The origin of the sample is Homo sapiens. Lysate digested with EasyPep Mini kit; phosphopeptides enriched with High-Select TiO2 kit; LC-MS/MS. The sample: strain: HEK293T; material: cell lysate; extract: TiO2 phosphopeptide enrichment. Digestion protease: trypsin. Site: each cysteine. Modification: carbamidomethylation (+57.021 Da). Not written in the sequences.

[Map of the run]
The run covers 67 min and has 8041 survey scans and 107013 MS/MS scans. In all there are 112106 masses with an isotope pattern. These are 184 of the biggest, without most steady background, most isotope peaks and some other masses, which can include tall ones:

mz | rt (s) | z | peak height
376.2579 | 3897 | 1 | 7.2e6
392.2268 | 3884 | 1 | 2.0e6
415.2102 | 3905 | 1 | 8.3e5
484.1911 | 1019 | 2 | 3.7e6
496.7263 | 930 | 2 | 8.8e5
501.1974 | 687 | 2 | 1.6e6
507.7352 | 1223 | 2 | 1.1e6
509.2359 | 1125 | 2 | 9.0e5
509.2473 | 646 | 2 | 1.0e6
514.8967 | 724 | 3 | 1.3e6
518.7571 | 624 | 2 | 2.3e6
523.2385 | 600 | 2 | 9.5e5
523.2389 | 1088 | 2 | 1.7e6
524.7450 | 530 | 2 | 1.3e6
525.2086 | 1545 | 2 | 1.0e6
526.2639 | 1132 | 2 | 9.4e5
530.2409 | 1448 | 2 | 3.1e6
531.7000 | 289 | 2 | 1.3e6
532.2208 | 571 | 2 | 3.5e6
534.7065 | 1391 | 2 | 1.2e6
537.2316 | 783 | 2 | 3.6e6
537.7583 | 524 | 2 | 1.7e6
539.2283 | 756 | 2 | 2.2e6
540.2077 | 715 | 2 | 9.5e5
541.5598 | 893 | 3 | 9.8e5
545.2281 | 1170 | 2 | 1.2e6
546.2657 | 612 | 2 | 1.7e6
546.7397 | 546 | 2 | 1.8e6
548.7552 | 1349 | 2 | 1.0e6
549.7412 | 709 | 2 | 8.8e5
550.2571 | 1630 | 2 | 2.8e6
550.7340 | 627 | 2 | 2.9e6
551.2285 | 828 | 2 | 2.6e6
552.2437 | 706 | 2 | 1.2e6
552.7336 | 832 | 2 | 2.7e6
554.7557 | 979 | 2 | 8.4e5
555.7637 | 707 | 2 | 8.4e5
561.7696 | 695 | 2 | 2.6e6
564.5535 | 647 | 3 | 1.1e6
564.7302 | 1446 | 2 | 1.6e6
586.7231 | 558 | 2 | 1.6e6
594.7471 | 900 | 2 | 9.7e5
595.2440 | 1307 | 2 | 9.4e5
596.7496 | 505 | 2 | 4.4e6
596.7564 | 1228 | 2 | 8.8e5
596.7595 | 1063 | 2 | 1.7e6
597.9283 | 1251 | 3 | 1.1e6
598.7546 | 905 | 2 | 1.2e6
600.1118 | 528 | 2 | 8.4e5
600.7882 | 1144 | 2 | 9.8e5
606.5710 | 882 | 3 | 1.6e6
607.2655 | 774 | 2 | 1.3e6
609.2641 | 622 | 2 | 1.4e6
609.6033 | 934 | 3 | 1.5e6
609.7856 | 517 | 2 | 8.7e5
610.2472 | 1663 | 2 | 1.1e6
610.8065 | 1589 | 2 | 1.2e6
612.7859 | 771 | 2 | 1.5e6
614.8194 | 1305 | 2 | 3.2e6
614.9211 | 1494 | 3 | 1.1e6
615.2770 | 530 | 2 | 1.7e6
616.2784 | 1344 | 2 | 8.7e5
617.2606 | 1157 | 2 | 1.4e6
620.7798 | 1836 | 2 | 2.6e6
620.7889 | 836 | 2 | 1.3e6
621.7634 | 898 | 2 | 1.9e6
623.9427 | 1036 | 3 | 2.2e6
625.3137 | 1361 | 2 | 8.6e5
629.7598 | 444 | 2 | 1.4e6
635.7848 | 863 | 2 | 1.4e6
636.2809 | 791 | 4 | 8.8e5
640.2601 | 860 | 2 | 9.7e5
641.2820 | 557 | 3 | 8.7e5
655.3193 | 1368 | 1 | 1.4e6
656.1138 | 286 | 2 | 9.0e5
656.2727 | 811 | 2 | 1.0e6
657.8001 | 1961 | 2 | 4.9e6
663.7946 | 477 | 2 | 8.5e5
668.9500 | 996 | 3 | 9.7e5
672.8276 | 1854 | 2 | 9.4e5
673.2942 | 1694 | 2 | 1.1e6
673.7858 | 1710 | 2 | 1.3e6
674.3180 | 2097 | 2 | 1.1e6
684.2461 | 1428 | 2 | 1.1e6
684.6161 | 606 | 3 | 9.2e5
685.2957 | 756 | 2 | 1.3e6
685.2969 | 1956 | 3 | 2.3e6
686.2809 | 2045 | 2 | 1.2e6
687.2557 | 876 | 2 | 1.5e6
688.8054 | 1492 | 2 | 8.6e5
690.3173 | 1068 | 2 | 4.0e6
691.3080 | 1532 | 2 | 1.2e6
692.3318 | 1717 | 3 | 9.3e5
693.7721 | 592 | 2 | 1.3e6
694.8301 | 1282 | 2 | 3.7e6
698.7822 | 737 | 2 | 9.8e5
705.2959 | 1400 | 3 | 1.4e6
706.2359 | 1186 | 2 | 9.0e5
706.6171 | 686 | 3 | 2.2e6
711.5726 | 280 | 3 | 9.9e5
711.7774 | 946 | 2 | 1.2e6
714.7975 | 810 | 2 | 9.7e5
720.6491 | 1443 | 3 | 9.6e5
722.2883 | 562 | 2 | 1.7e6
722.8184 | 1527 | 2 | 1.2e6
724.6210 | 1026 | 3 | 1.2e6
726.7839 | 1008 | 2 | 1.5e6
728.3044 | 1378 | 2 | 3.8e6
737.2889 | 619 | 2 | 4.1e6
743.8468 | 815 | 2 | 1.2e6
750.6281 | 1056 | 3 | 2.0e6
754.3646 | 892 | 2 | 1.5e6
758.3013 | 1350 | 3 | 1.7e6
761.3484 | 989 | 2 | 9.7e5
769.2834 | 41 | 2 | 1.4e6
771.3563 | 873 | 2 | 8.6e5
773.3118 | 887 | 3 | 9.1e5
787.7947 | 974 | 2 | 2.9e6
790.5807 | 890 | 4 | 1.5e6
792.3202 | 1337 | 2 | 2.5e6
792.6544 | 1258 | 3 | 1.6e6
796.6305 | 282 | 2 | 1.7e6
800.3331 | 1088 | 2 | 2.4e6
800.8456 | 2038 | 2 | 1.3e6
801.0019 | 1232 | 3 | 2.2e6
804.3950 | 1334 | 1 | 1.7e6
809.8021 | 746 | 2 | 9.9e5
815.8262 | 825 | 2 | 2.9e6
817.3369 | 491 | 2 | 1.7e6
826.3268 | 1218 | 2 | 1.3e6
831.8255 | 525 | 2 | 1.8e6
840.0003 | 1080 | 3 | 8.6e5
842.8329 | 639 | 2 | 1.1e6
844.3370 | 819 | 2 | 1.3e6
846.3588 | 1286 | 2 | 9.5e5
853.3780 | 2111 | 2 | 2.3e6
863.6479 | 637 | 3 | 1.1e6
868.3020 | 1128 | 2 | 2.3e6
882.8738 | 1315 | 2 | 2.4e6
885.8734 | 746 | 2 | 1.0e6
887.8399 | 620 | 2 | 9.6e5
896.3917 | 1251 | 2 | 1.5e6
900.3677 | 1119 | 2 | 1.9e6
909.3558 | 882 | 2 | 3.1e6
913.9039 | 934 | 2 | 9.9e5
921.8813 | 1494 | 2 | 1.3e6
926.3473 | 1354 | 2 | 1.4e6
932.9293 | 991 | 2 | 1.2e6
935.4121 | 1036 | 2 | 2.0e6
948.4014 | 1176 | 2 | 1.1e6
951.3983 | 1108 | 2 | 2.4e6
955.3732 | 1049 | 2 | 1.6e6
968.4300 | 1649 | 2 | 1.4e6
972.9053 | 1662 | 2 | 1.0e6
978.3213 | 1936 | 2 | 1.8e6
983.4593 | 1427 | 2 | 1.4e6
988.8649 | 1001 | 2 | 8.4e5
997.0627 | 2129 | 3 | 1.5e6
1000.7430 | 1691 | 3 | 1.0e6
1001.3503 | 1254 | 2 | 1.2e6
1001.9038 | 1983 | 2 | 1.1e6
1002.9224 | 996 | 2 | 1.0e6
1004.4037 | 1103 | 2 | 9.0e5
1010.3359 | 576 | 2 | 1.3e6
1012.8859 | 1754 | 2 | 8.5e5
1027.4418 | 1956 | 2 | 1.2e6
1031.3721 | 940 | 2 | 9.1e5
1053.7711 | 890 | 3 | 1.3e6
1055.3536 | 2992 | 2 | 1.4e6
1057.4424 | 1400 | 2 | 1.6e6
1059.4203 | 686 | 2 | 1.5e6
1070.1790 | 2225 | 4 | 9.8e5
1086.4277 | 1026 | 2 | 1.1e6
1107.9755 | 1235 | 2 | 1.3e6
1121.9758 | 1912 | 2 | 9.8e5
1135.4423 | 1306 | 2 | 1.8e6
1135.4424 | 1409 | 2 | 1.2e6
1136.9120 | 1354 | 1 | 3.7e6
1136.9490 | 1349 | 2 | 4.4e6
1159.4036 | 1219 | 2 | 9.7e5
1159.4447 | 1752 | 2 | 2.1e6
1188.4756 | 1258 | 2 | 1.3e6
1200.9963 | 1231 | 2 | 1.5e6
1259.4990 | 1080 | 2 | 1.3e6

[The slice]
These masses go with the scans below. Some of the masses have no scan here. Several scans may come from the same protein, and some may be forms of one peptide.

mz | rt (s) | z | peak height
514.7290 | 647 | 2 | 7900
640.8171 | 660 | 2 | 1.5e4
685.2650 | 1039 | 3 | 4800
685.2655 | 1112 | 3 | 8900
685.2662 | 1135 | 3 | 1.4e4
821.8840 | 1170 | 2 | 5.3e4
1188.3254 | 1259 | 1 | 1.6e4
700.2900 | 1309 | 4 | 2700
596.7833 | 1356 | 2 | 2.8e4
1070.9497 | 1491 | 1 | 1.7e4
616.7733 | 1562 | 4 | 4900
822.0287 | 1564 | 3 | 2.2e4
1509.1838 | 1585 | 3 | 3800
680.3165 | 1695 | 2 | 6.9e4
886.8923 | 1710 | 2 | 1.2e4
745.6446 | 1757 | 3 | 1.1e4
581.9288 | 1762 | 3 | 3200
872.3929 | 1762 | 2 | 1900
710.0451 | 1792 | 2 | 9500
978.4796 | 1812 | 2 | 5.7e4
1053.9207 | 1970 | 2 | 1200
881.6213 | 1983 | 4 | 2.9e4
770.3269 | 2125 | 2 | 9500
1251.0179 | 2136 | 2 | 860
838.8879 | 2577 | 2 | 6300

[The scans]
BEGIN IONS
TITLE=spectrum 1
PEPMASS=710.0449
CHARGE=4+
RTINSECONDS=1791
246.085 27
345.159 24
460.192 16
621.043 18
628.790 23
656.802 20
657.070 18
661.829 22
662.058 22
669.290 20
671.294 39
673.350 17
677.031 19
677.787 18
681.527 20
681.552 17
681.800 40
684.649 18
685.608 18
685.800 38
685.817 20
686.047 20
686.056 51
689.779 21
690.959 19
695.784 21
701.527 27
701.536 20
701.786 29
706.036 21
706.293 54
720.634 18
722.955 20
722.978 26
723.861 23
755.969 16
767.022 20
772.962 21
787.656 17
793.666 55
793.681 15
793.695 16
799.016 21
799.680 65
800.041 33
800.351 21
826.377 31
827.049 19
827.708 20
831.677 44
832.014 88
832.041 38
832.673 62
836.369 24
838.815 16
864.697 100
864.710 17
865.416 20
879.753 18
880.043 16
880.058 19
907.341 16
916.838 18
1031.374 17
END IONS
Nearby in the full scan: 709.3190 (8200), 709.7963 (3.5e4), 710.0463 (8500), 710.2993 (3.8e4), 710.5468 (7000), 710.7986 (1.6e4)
Assignments: 838.815 -> y13(2+); 907.341 -> y14(2+); 831.677 -> y20(3+); 864.697 -> y21(3+); 345.159 -> b3; 460.192 -> b4; 832.014 -> y20(3+)+i
Best candidate: NMVDLVNTHHLHS(+79.97)SS(+79.97)DDEDDRLK
Reliability: 20%
Could also be: NMVDLVNTHHLHS(+79.97)S(+79.97)SDDEDDRLK (20%); NMVDLVNTHHLHSS(+79.97)S(+79.97)DDEDDRLK (15%)
Positional isomers that this scan does not fully resolve.

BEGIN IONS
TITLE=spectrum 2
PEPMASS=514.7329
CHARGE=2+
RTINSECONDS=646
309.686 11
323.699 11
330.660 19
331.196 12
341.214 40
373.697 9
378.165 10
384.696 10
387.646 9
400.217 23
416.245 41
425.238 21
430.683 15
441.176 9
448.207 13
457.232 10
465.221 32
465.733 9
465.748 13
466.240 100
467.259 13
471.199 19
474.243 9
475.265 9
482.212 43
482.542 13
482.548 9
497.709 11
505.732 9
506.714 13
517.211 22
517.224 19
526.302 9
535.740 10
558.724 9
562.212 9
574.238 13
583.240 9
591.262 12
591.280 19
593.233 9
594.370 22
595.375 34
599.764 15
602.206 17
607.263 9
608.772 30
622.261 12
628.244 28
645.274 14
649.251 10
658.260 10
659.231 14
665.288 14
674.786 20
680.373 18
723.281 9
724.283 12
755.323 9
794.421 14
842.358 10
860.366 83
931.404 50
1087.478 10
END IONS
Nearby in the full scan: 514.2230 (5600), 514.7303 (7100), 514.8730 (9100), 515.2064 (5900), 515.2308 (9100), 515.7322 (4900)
Assignments: 517.211 -> y3; 645.274 -> y4; 860.366 -> y6; 430.683 -> y6(2+); 931.404 -> y7; 628.244 -> y4-17; 842.358 -> y6-18; 465.748 -> precursor-98(2+); 505.732 -> precursor-18(2+)
Best candidate: PASQQVY(+79.97)R
Reliability: 98%

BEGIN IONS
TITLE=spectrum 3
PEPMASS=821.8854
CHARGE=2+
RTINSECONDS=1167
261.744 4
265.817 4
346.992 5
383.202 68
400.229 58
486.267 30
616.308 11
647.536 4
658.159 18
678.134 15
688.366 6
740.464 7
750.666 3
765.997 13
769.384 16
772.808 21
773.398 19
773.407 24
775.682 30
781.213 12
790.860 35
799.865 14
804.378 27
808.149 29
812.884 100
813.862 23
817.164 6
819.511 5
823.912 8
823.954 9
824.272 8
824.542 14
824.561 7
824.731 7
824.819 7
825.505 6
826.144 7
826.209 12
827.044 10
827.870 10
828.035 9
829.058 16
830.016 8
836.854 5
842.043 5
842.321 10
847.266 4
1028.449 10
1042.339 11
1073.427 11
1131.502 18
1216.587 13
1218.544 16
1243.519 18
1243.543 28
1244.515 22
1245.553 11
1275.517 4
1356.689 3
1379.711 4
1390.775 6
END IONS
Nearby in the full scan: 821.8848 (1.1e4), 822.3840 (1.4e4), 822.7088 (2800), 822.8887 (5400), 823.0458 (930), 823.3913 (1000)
Assignments: 400.229 -> y3; 1028.449 -> y8; 486.267 -> b4; 1073.427 -> b8; 1243.543 -> b10; 383.202 -> y3-17; 812.884 -> precursor-18(2+)
Best candidate: LTRDETNY(+79.97)GIPQR
Reliability: 75%
Could also be: LTRDET(+79.97)NYGIPQR (15%)
Positional isomers that this scan does not fully resolve.

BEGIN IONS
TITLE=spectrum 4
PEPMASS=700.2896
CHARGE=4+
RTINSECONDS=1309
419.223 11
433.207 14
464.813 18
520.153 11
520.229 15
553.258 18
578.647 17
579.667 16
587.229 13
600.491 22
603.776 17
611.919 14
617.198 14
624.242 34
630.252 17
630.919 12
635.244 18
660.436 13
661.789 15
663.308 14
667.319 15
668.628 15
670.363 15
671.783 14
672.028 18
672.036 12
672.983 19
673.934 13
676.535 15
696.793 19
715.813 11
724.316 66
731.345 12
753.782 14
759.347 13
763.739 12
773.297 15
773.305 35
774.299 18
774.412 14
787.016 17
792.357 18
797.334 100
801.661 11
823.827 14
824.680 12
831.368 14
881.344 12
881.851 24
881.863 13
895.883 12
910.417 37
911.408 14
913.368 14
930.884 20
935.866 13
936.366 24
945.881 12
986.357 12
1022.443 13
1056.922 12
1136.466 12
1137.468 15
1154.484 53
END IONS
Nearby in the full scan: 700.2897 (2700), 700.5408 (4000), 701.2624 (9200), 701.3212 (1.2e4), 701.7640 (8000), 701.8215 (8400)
Assignments: no assignments
Best candidate: no confident match

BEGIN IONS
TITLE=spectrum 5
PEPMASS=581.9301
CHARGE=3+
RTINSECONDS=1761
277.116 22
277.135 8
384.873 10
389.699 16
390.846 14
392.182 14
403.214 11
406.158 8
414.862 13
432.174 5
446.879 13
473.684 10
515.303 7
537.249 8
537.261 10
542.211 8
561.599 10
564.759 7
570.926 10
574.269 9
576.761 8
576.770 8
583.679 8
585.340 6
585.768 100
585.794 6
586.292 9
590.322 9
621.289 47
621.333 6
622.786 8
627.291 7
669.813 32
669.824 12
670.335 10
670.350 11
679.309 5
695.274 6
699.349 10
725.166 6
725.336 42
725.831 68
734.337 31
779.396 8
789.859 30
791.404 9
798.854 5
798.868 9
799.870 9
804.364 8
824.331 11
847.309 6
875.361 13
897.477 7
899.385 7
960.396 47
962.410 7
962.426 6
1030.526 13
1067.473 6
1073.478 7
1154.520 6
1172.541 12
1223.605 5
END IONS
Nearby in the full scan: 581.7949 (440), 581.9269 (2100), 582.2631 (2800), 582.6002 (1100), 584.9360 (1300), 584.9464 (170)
Assignments: 515.303 -> y4; 960.396 -> y7; 1073.478 -> y8; 537.249 -> y8(2+); 585.768 -> y9(2+); 621.289 -> y10(2+); 669.813 -> y11(2+); 446.879 -> y11(3+); 734.337 -> y12(2+); 798.854 -> y13(2+); 277.116 -> b2; 406.158 -> b3; 576.761 -> y9-18(2+); 725.336 -> y12-18(2+); 725.831 -> y12-17(2+); 789.859 -> y13-18(2+)
Best candidate: FEEPAPLSY(+79.97)DSRPR
Reliability: 99%

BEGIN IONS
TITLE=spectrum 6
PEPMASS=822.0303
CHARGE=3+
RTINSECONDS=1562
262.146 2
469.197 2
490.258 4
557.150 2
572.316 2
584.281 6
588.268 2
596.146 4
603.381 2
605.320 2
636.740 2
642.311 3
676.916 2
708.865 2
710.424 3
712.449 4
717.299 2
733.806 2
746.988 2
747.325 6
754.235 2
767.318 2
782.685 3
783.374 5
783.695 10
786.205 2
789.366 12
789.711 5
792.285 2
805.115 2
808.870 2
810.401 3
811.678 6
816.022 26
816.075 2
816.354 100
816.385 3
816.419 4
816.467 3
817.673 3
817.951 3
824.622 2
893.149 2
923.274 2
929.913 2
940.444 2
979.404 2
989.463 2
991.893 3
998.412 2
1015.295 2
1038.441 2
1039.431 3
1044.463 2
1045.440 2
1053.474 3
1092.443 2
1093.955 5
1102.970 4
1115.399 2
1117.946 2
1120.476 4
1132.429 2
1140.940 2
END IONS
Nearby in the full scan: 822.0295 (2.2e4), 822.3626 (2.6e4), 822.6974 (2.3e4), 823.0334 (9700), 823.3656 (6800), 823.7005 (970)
Assignments: 262.146 -> y2; 490.258 -> y4; 1038.441 -> y17(2+); 746.988 -> y18(3+); 1044.463 -> b17(2+); 588.268 -> y5-17; 989.463 -> y17-98(2+); 584.281 -> b10-98(2+); 979.404 -> b16-17(2+); 789.366 -> precursor-98(3+); 816.022 -> precursor-18(3+); 816.354 -> precursor-17(3+); 747.325 -> y18(3+)+i
Best candidate: QPYPS(+79.97)RPPFDNQHSQDLDSR
Reliability: 65%
Could also be: QPYPSRPPFDNQHS(+79.97)QDLDSR (15%)
Positional isomers that this scan does not fully resolve.

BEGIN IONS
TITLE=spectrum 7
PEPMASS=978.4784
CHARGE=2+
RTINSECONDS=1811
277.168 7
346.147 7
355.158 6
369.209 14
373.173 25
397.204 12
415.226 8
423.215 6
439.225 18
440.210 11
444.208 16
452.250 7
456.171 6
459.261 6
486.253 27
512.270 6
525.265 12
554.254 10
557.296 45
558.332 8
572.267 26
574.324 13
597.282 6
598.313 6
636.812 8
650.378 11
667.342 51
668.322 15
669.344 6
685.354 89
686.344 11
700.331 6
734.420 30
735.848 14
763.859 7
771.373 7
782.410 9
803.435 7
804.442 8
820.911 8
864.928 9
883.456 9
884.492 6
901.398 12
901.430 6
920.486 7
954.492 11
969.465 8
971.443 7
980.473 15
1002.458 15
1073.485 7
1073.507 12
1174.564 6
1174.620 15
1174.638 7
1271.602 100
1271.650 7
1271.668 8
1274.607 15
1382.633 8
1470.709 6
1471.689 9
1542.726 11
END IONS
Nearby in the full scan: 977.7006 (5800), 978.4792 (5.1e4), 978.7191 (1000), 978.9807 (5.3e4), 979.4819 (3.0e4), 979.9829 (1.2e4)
Assignments: 439.225 -> y3; 734.420 -> y6; 901.430 -> y7; 1002.458 -> y8; 1073.507 -> y9; 1174.564 -> y10; 1271.602 -> y11; 700.331 -> y12(2+); 1470.709 -> y13; 735.848 -> y13(2+); 771.373 -> y14(2+); 820.911 -> y15(2+); 415.226 -> b4; 486.253 -> b5; 557.296 -> b6; 685.354 -> b7; 782.410 -> b8; 883.456 -> b9; 954.492 -> b10; 803.435 -> y7-98; 1382.633 -> y12-17; 397.204 -> b4-18; 667.342 -> b7-18; 668.322 -> b7-17; 969.465 -> precursor-18(2+); 373.173 -> int. DSVA; 459.261 -> int. PVVY
Best candidate: IDSVAAQPTATS(+79.97)PVVYTR
Reliability: 98%

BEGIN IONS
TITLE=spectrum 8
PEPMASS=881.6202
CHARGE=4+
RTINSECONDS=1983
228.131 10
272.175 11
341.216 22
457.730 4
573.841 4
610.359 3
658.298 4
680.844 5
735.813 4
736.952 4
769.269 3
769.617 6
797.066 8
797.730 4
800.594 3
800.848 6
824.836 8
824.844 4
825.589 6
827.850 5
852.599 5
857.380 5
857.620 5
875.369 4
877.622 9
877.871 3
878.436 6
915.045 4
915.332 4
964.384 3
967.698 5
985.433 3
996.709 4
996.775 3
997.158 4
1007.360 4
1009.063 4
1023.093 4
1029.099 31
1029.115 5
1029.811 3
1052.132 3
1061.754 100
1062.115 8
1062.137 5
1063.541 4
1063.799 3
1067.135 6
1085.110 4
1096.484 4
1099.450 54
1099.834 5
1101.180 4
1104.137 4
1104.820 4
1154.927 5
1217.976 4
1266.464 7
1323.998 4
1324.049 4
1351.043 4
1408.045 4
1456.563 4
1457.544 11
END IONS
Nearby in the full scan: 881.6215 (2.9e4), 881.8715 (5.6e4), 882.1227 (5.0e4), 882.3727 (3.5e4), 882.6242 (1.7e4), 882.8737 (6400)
Assignments: 272.175 -> y2; 769.269 -> y18(3+); 1266.464 -> y20(2+); 1323.998 -> y21(2+); 915.332 -> y22(3+); 1061.754 -> y26(3+); 1099.450 -> y27(3+); 824.836 -> y27(4+); 228.131 -> b2; 341.216 -> b3
Best candidate: VQIPVSRPDPEPVS(+79.97)DNEEDSY(+79.97)DEEIHDPR
Reliability: 35%
Could also be: VQIPVSRPDPEPVSDNEEDS(+79.97)Y(+79.97)DEEIHDPR (30%); VQIPVS(+79.97)RPDPEPVSDNEEDSY(+79.97)DEEIHDPR (10%); VQIPVSRPDPEPVS(+79.97)DNEEDS(+79.97)YDEEIHDPR (5%)
Positional isomers that this scan does not fully resolve.

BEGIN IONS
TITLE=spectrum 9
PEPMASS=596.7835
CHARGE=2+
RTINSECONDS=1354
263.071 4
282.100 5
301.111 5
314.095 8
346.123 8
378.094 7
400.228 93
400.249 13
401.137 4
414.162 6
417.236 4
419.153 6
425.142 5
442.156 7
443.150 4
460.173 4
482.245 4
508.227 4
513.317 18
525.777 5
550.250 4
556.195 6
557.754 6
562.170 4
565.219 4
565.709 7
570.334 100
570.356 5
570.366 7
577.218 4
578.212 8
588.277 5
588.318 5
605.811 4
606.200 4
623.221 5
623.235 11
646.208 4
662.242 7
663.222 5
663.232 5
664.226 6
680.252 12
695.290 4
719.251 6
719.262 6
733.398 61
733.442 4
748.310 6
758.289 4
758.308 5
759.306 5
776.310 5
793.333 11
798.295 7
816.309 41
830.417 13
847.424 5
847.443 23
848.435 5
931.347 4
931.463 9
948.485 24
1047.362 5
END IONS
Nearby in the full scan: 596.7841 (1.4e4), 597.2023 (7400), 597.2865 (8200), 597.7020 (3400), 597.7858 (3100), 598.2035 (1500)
Assignments: 400.228 -> y3; 513.317 -> y4; 570.334 -> y5; 733.398 -> y6; 847.443 -> y7; 948.485 -> y8; 346.123 -> b3; 460.173 -> b4; 623.235 -> b5; 680.252 -> b6; 793.333 -> b7; 830.417 -> y7-17; 931.463 -> y8-17; 442.156 -> b4-18; 606.200 -> b5-17; 662.242 -> b6-18; 663.222 -> b6-17; 776.310 -> b7-17; 588.277 -> precursor-17(2+)
Best candidate: DETNYGIPQR
Reliability: 99%

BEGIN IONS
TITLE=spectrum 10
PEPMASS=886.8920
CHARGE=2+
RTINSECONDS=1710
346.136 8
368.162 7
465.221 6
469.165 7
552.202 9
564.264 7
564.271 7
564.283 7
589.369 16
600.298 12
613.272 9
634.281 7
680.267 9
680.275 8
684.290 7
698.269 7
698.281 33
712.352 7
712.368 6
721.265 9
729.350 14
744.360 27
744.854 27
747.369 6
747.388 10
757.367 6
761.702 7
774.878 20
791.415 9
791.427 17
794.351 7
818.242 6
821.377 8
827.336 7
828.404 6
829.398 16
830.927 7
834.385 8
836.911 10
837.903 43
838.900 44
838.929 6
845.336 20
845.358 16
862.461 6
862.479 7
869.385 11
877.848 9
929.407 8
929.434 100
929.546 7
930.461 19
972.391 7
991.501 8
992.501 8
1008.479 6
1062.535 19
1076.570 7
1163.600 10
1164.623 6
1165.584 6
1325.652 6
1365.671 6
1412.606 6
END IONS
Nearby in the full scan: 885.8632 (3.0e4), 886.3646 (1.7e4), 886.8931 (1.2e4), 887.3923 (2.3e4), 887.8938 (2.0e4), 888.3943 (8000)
Assignments: 589.369 -> y5; 791.427 -> y7; 862.461 -> y8; 991.501 -> y9; 1062.535 -> y10; 1163.600 -> y11; 774.878 -> y16(2+); 368.162 -> b5-98; 684.290 -> b9-98; 837.903 -> precursor-98(2+); 992.501 -> y9+i
Best candidate: GS(+79.97)PSGGSTAEASDTLSIR
Reliability: 85%

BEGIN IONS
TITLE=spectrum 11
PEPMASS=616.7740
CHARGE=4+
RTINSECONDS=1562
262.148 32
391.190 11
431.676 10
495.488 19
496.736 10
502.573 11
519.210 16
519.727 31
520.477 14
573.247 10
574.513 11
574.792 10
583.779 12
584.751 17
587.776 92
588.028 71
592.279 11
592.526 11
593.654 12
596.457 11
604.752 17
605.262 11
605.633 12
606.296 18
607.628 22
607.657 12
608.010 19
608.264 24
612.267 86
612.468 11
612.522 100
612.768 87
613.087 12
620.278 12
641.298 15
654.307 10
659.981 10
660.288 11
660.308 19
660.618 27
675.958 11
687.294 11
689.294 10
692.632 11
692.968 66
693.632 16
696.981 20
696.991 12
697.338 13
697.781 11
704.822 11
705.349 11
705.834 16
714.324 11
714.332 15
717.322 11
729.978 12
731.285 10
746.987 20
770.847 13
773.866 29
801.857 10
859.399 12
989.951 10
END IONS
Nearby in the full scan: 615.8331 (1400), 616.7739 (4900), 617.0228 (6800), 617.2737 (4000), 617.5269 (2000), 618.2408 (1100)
Assignments: 262.148 -> y2; 746.987 -> y18(3+); 770.847 -> y13-18(2+); 989.951 -> y17-17(2+); 592.279 -> precursor-98(4+); 612.267 -> precursor-18(4+); 612.522 -> precursor-17(4+); 592.526 -> precursor-98(4+)+i; 612.768 -> precursor-17(4+)+i
Best candidate: QPY(+79.97)PSRPPFDNQHSQDLDSR
Reliability: 30%
Could also be: QPYPSRPPFDNQHS(+79.97)QDLDSR (20%); QPYPS(+79.97)RPPFDNQHSQDLDSR (10%)
Positional isomers that this scan does not fully resolve.

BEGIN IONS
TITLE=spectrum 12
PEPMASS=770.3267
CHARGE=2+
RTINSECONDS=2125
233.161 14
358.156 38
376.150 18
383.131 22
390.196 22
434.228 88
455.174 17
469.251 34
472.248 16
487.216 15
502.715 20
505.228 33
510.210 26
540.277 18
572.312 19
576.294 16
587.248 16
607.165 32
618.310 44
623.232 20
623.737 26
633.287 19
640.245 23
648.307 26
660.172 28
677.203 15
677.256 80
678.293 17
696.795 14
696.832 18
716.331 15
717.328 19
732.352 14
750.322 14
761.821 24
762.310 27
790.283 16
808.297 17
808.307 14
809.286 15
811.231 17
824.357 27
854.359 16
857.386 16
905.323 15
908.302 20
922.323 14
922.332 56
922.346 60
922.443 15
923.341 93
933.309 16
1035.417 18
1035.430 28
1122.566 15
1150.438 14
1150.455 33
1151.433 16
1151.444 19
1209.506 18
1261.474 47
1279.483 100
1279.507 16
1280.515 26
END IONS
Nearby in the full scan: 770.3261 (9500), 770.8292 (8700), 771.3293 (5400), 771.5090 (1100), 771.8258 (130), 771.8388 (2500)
Assignments: 434.228 -> y4; 677.256 -> y5; 808.297 -> y6; 922.332 -> y7; 1035.417 -> y8; 1150.455 -> y9; 1279.483 -> y10; 640.245 -> y10(2+); 696.795 -> y11(2+); 390.196 -> b3; 505.228 -> b4; 618.310 -> b5; 732.352 -> b6; 790.283 -> y6-18; 1261.474 -> y10-18; 487.216 -> b4-18; 233.161 -> a2; 761.821 -> precursor-17(2+)
Best candidate: FIEDLNMY(+79.97)EASK
Reliability: 98%

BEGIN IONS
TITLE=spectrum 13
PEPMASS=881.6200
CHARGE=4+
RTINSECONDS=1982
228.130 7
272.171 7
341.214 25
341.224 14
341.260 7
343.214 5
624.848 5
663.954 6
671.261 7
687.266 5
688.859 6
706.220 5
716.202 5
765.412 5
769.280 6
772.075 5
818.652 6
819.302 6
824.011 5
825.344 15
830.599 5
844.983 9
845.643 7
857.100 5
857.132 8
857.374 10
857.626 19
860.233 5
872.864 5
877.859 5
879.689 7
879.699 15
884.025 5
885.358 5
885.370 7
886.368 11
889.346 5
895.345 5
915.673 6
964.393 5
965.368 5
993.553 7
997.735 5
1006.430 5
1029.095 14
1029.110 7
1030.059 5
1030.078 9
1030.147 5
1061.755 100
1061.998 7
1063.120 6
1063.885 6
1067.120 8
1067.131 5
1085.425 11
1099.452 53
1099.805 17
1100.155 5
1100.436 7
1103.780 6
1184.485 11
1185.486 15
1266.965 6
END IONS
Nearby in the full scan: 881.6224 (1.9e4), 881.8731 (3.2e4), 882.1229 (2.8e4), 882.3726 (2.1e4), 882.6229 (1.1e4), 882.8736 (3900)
Assignments: 272.171 -> y2; 1061.755 -> y26(3+); 1099.452 -> y27(3+); 228.130 -> b2; 341.214 -> b3; 857.132 -> precursor-98(4+)
Best candidate: VQIPVS(+79.97)RPDPEPVSDNEEDSY(+79.97)DEEIHDPR
Reliability: 20%
Could also be: VQIPVSRPDPEPVS(+79.97)DNEEDSY(+79.97)DEEIHDPR (15%); VQIPVSRPDPEPVSDNEEDS(+79.97)Y(+79.97)DEEIHDPR (10%); VQIPVS(+79.97)RPDPEPVS(+79.97)DNEEDSYDEEIHDPR (5%)
Positional isomers that this scan does not fully resolve.

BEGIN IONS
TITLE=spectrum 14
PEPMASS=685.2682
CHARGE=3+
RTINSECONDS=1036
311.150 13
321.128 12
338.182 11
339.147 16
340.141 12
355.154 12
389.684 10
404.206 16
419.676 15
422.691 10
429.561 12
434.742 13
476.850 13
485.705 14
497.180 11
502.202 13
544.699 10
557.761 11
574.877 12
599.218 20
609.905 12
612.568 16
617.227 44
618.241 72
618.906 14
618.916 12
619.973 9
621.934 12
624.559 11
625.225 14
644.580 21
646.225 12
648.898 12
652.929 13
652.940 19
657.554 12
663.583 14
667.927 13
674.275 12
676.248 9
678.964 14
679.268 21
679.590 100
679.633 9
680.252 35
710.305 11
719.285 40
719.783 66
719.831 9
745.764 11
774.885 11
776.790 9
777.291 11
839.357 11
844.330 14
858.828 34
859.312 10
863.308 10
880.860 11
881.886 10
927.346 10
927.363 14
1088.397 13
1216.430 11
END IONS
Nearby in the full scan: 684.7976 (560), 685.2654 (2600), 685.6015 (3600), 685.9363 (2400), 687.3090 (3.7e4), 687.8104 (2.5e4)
Assignments: 355.154 -> y4(2+); 419.676 -> y5(2+); 776.790 -> y11(2+); 618.241 -> y13(3+); 502.202 -> b4; 617.227 -> b5; 1216.430 -> b10; 321.128 -> b3-18; 599.218 -> b5-18; 679.590 -> precursor-17(3+); 777.291 -> y11(2+)+i
Best candidate: SNHYDPEEDEEY(+79.97)YRK
Reliability: 65%
Could also be: SNHYDPEEDEEYY(+79.97)RK (25%)
Positional isomers that this scan does not fully resolve.

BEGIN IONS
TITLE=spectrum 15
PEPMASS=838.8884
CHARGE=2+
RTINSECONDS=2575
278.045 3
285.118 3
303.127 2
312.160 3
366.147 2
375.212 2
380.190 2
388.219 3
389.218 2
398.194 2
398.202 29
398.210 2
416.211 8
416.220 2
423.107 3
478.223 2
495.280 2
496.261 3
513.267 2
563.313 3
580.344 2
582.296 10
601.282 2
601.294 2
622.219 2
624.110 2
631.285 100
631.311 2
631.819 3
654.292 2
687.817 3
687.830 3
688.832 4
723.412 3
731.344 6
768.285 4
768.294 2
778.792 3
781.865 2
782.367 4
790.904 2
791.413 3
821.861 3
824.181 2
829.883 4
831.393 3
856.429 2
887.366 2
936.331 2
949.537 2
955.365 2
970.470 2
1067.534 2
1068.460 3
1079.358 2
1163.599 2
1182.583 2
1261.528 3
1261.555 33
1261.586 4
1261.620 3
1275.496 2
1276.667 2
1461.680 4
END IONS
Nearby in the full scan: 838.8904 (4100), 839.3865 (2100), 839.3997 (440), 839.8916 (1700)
Assignments: 601.294 -> y5; 768.294 -> y6; 1261.555 -> y10; 631.285 -> y10(2+); 687.830 -> y11(2+); 1461.680 -> y12; 731.344 -> y12(2+); 781.865 -> y13(2+); 303.127 -> b3; 416.211 -> b4; 513.267 -> b5; 723.412 -> b7; 1163.599 -> y10-98; 582.296 -> y10-98(2+); 1276.667 -> y11-98; 285.118 -> b3-18; 398.202 -> b4-18; 388.219 -> a4; 829.883 -> precursor-18(2+); 782.367 -> y13(2+)+i
Best candidate: NTSLPPLWS(+79.97)PEAER
Reliability: 99%

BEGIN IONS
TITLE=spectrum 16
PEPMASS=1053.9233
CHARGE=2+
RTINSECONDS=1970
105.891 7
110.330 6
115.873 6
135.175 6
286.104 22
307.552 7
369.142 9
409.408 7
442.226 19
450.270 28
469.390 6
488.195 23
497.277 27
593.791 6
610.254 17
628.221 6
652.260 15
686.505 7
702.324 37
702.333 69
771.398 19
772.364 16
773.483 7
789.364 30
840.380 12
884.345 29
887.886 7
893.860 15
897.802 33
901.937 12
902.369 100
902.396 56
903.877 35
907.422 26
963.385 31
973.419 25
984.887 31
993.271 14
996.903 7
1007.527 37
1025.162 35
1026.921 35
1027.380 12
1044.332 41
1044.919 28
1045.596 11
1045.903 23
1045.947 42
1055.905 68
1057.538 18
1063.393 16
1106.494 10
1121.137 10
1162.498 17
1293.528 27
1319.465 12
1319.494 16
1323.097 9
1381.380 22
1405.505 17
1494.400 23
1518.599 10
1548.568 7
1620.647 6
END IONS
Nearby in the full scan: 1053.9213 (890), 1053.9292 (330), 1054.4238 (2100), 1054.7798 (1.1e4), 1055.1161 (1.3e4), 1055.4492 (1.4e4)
Assignments: 1405.505 -> y10; 1518.599 -> y11; 902.369 -> y14(2+); 488.195 -> b5; 702.333 -> b7; 789.364 -> b8; 893.860 -> y14-17(2+); 286.104 -> b3-18; 1044.919 -> precursor-18(2+)
Best candidate: SSEPSTLSNEEYMY(+79.97)AYR
Reliability: 45%
Could also be: SSEPSTLSNEEYMYAY(+79.97)R (45%)
Positional isomers that this scan does not fully resolve.

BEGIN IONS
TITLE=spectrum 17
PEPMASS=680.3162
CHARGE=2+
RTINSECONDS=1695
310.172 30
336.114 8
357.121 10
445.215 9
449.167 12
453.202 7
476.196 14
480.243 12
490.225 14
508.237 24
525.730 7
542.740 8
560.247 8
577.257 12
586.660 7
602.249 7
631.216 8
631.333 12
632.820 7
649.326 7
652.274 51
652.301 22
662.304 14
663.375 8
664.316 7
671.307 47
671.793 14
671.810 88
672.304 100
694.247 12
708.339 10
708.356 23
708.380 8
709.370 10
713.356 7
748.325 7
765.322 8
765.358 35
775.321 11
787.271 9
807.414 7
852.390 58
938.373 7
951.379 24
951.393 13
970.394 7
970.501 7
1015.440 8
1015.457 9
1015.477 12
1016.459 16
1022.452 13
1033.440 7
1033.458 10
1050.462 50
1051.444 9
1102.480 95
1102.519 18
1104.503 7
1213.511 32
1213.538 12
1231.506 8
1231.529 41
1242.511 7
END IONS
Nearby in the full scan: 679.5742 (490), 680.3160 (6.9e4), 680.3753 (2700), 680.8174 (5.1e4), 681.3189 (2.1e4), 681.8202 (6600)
Assignments: 310.172 -> y2; 652.274 -> y4; 765.358 -> y5; 852.390 -> y6; 1015.457 -> y7; 1102.480 -> y8; 1231.529 -> y9; 508.237 -> b4; 708.356 -> b6; 951.379 -> b7; 476.196 -> b7(2+); 1050.462 -> b8; 525.730 -> b8(2+); 1213.511 -> b9; 748.325 -> y5-17; 542.740 -> y8-18(2+); 490.225 -> b4-18; 577.257 -> b5-18; 1033.440 -> b8-17; 480.243 -> a4; 1022.452 -> a8; 631.333 -> precursor-98(2+); 671.307 -> precursor-18(2+); 671.810 -> precursor-17(2+); 357.121 -> int. IY(+79.97)
Best candidate: KESYSIY(+79.97)VYK
Reliability: 99%

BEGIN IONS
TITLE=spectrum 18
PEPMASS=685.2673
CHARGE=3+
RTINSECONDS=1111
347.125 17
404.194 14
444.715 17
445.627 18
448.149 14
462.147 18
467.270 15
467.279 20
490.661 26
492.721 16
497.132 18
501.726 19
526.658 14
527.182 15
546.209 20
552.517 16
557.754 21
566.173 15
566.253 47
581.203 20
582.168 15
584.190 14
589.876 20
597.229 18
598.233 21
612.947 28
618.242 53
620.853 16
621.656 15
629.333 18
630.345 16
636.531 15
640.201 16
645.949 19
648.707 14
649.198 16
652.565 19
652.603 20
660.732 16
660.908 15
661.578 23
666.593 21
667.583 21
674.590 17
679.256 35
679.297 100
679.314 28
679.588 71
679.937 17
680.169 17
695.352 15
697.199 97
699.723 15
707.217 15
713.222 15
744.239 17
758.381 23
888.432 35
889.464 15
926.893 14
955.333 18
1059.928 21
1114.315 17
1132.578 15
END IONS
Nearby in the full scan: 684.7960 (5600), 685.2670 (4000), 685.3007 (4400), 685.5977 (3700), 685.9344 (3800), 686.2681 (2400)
Assignments: 629.333 -> y4; 758.381 -> y5; 501.726 -> y7(2+); 566.253 -> y8(2+); 679.297 -> y10(2+); 618.242 -> y13(3+); 582.168 -> b4; 697.199 -> b5; 462.147 -> b7(2+); 584.190 -> b9(2+); 648.707 -> b10(2+); 713.222 -> b11(2+); 492.721 -> y7-18(2+); 680.169 -> b5-17; 640.201 -> b10-17(2+); 652.603 -> precursor-98(3+); 679.256 -> precursor-18(3+); 679.588 -> precursor-17(3+)
Best candidate: SNHY(+79.97)DPEEDEEYYRK
Reliability: 95%

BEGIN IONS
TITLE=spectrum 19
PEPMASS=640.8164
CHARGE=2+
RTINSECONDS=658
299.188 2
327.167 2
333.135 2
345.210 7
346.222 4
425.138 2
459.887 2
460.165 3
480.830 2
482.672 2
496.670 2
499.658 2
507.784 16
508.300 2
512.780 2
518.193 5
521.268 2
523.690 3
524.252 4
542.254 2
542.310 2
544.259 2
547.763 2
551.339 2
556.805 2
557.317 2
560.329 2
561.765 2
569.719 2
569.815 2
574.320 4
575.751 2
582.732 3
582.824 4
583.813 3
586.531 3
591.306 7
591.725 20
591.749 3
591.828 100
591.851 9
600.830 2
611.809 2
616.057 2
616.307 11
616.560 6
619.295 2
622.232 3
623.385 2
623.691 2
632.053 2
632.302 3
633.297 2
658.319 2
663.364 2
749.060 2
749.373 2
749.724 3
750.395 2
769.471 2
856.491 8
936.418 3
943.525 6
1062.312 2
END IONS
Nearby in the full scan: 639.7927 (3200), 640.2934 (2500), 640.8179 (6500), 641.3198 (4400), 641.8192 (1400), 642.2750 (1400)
Assignments: 345.210 -> y3; 769.471 -> y7; 856.491 -> y8; 943.525 -> y9; 507.784 -> y10(2+); 557.317 -> y11(2+); 425.138 -> b4; 936.418 -> b9; 623.385 -> y6-18; 327.167 -> b4-98; 542.254 -> b6-98; 622.232 -> b6-18; 591.828 -> precursor-98(2+); 632.302 -> precursor-17(2+)
Best candidate: S(+79.97)VASSQPAKPTK
Reliability: 99%

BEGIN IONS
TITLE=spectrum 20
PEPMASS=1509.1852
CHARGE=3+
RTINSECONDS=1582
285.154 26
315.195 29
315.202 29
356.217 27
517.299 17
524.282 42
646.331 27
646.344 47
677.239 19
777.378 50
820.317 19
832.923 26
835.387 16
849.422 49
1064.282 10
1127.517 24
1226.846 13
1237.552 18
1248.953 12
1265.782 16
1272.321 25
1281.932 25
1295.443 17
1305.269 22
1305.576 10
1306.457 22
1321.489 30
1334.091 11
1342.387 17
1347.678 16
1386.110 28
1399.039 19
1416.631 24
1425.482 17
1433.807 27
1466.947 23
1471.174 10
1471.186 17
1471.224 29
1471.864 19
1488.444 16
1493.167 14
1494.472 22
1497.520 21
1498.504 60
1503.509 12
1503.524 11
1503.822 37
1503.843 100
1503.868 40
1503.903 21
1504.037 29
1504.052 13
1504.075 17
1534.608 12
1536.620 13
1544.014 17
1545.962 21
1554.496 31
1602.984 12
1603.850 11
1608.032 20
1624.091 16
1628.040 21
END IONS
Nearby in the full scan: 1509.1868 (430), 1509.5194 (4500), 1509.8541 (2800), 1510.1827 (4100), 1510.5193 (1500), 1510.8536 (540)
Assignments: no assignments
Best candidate: none found

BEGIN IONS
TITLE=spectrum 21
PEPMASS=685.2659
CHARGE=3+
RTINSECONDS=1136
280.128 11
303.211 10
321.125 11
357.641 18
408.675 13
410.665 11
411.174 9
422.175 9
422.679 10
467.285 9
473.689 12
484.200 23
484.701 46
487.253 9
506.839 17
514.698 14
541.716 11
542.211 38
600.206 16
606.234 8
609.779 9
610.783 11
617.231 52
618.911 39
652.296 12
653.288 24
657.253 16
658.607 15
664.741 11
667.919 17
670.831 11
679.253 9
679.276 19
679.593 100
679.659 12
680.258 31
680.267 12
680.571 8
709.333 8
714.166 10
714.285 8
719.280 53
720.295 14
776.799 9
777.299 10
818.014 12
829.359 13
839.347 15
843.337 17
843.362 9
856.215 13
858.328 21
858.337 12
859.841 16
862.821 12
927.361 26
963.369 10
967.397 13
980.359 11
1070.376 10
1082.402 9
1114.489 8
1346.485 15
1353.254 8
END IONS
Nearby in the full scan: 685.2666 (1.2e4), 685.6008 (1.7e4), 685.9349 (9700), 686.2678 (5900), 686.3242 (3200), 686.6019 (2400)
Assignments: 303.211 -> y2; 967.397 -> y6; 484.200 -> y6(2+); 1082.402 -> y7; 541.716 -> y7(2+); 606.234 -> y8(2+); 719.280 -> y10(2+); 776.799 -> y11(2+); 858.328 -> y12(2+); 617.231 -> b5; 714.285 -> b6; 357.641 -> b6(2+); 843.337 -> b7; 422.175 -> b7(2+); 410.665 -> y5-18(2+); 321.125 -> b3-18; 600.206 -> b5-17; 1070.376 -> b9-17; 664.741 -> b11-17(2+); 679.253 -> precursor-18(3+); 679.593 -> precursor-17(3+); 777.299 -> y11(2+)+i
Best candidate: SNHYDPEEDEEY(+79.97)YRK
Reliability: 60%
Could also be: SNHYDPEEDEEYY(+79.97)RK (35%)
Positional isomers that this scan does not fully resolve.

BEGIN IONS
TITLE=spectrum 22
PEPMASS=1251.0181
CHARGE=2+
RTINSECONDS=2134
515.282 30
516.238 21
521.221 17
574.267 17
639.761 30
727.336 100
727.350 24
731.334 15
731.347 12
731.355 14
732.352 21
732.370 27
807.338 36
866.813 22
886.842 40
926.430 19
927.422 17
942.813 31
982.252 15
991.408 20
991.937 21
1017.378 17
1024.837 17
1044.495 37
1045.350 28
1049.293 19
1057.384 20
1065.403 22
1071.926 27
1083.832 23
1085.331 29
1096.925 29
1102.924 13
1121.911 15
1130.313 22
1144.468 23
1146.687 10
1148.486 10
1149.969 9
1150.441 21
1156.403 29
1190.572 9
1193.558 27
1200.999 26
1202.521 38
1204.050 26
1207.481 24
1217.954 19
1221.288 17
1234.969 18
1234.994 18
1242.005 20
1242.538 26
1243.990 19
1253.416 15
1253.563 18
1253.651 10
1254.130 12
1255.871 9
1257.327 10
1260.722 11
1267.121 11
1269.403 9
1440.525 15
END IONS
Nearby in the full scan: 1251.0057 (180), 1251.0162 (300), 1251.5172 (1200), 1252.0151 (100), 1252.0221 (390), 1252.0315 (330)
Assignments: 516.238 -> y4; 727.336 -> y7; 926.430 -> y9; 1144.468 -> y19(2+); 521.221 -> b4; 731.355 -> b6; 1044.495 -> b9; 1440.525 -> y12-17; 1242.005 -> precursor-18(2+)
Best candidate: VNFCPLPSEQCY(+79.97)QAPGGPEDR
Reliability: 75%
Could also be: VNFCPLPS(+79.97)EQCYQAPGGPEDR (15%)
Positional isomers that this scan does not fully resolve.

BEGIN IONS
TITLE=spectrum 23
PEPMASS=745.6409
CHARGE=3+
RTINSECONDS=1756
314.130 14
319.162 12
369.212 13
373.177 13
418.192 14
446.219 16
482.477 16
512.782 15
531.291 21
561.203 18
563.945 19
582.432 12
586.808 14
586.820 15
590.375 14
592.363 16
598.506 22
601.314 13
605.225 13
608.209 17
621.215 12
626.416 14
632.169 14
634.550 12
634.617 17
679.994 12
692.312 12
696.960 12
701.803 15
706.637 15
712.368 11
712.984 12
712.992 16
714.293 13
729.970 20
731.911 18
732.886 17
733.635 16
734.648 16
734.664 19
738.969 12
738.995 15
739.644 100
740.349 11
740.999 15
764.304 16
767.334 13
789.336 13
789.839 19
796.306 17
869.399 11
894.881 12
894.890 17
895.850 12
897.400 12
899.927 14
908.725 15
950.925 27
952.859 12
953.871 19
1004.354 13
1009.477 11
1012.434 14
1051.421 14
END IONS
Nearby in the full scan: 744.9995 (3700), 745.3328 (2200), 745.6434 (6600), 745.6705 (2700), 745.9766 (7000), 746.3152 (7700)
Assignments: 601.314 -> y5; 373.177 -> y3-18; 712.984 -> precursor-98(3+); 739.644 -> precursor-18(3+)
Best candidate: GDDRY(+79.97)AIY(+79.97)FSQTGLPEDK
Reliability: 15%
Could also be: GDDRYAIY(+79.97)FS(+79.97)QTGLPEDK (10%); GDDRYAIY(+79.97)FSQT(+79.97)GLPEDK (10%)
Positional isomers that this scan does not fully resolve.

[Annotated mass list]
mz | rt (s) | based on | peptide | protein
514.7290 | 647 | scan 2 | PASQQVY(+79.97)R | a variant or close relative of TJP1
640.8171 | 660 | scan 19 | S(+79.97)VASSQPAKPTK | TJP1
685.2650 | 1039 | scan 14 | SNHYDPEEDEEY(+79.97)YRK (site uncertain) | TJP1
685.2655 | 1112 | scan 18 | SNHY(+79.97)DPEEDEEYYRK | TJP1
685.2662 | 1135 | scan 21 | SNHYDPEEDEEY(+79.97)YRK (site uncertain) | TJP1
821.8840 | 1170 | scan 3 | LTRDETNY(+79.97)GIPQR (site uncertain) | RACK1
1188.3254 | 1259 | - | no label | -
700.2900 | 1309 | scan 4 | no label | -
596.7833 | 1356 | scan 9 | DETNYGIPQR | RACK1
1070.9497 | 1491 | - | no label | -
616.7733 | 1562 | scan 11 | QPY(+79.97)PSRPPFDNQHSQDLDSR (only a guess) | TJP1, if the peptide is right
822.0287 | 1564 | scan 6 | QPYPS(+79.97)RPPFDNQHSQDLDSR (site uncertain) | TJP1
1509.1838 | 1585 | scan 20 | no label | -
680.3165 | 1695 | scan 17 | KESYSIY(+79.97)VYK | H2BC26 (or a close relative)
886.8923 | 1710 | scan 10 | GS(+79.97)PSGGSTAEASDTLSIR | NHSL3
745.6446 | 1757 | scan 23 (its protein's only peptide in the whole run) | GDDRY(+79.97)AIY(+79.97)FSQTGLPEDK (only a guess) | PKHD1L1, if the peptide is right (rests on one peptide)
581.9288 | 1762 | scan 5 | FEEPAPLSY(+79.97)DSRPR | TJP1
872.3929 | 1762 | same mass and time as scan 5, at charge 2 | FEEPAPLSY(+79.97)DSRPR | TJP1
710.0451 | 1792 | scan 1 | NMVDLVNTHHLHS(+79.97)SS(+79.97)DDEDDRLK (only a guess) | PPP6R1, if the peptide is right
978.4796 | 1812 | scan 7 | IDSVAAQPTATS(+79.97)PVVYTR | NUP153
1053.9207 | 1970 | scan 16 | SSEPSTLSNEEYMY(+79.97)AYR (site uncertain) | RFX5
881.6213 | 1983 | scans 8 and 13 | VQIPVSRPDPEPVS(+79.97)DNEEDSY(+79.97)DEEIHDPR (site uncertain) | TJP1
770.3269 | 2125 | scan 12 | FIEDLNMY(+79.97)EASK | LIMD1
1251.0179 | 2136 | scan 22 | VNFCPLPSEQCY(+79.97)QAPGGPEDR (site uncertain) | TRIP6
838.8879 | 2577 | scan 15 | NTSLPPLWS(+79.97)PEAER | NUP153

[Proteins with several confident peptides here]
- Scans 2, 5, 6, 8, 14, 18, 19 and 21: 6 peptides of Tight junction protein 1 (TJP1, Q07157) or of its close relatives. Scans 11 and 13 may belong here too.
- Scans 3 and 9: 2 peptides of Small ribosomal subunit protein RACK1 (RACK1, P63244). These scans cover residues 45-57 of its 317 residues.
- Scans 7 and 15: 2 peptides of Nuclear pore complex protein Nup153 (NUP153, P49790). These scans cover residues 201-214 and 622-639 of its 1475 residues.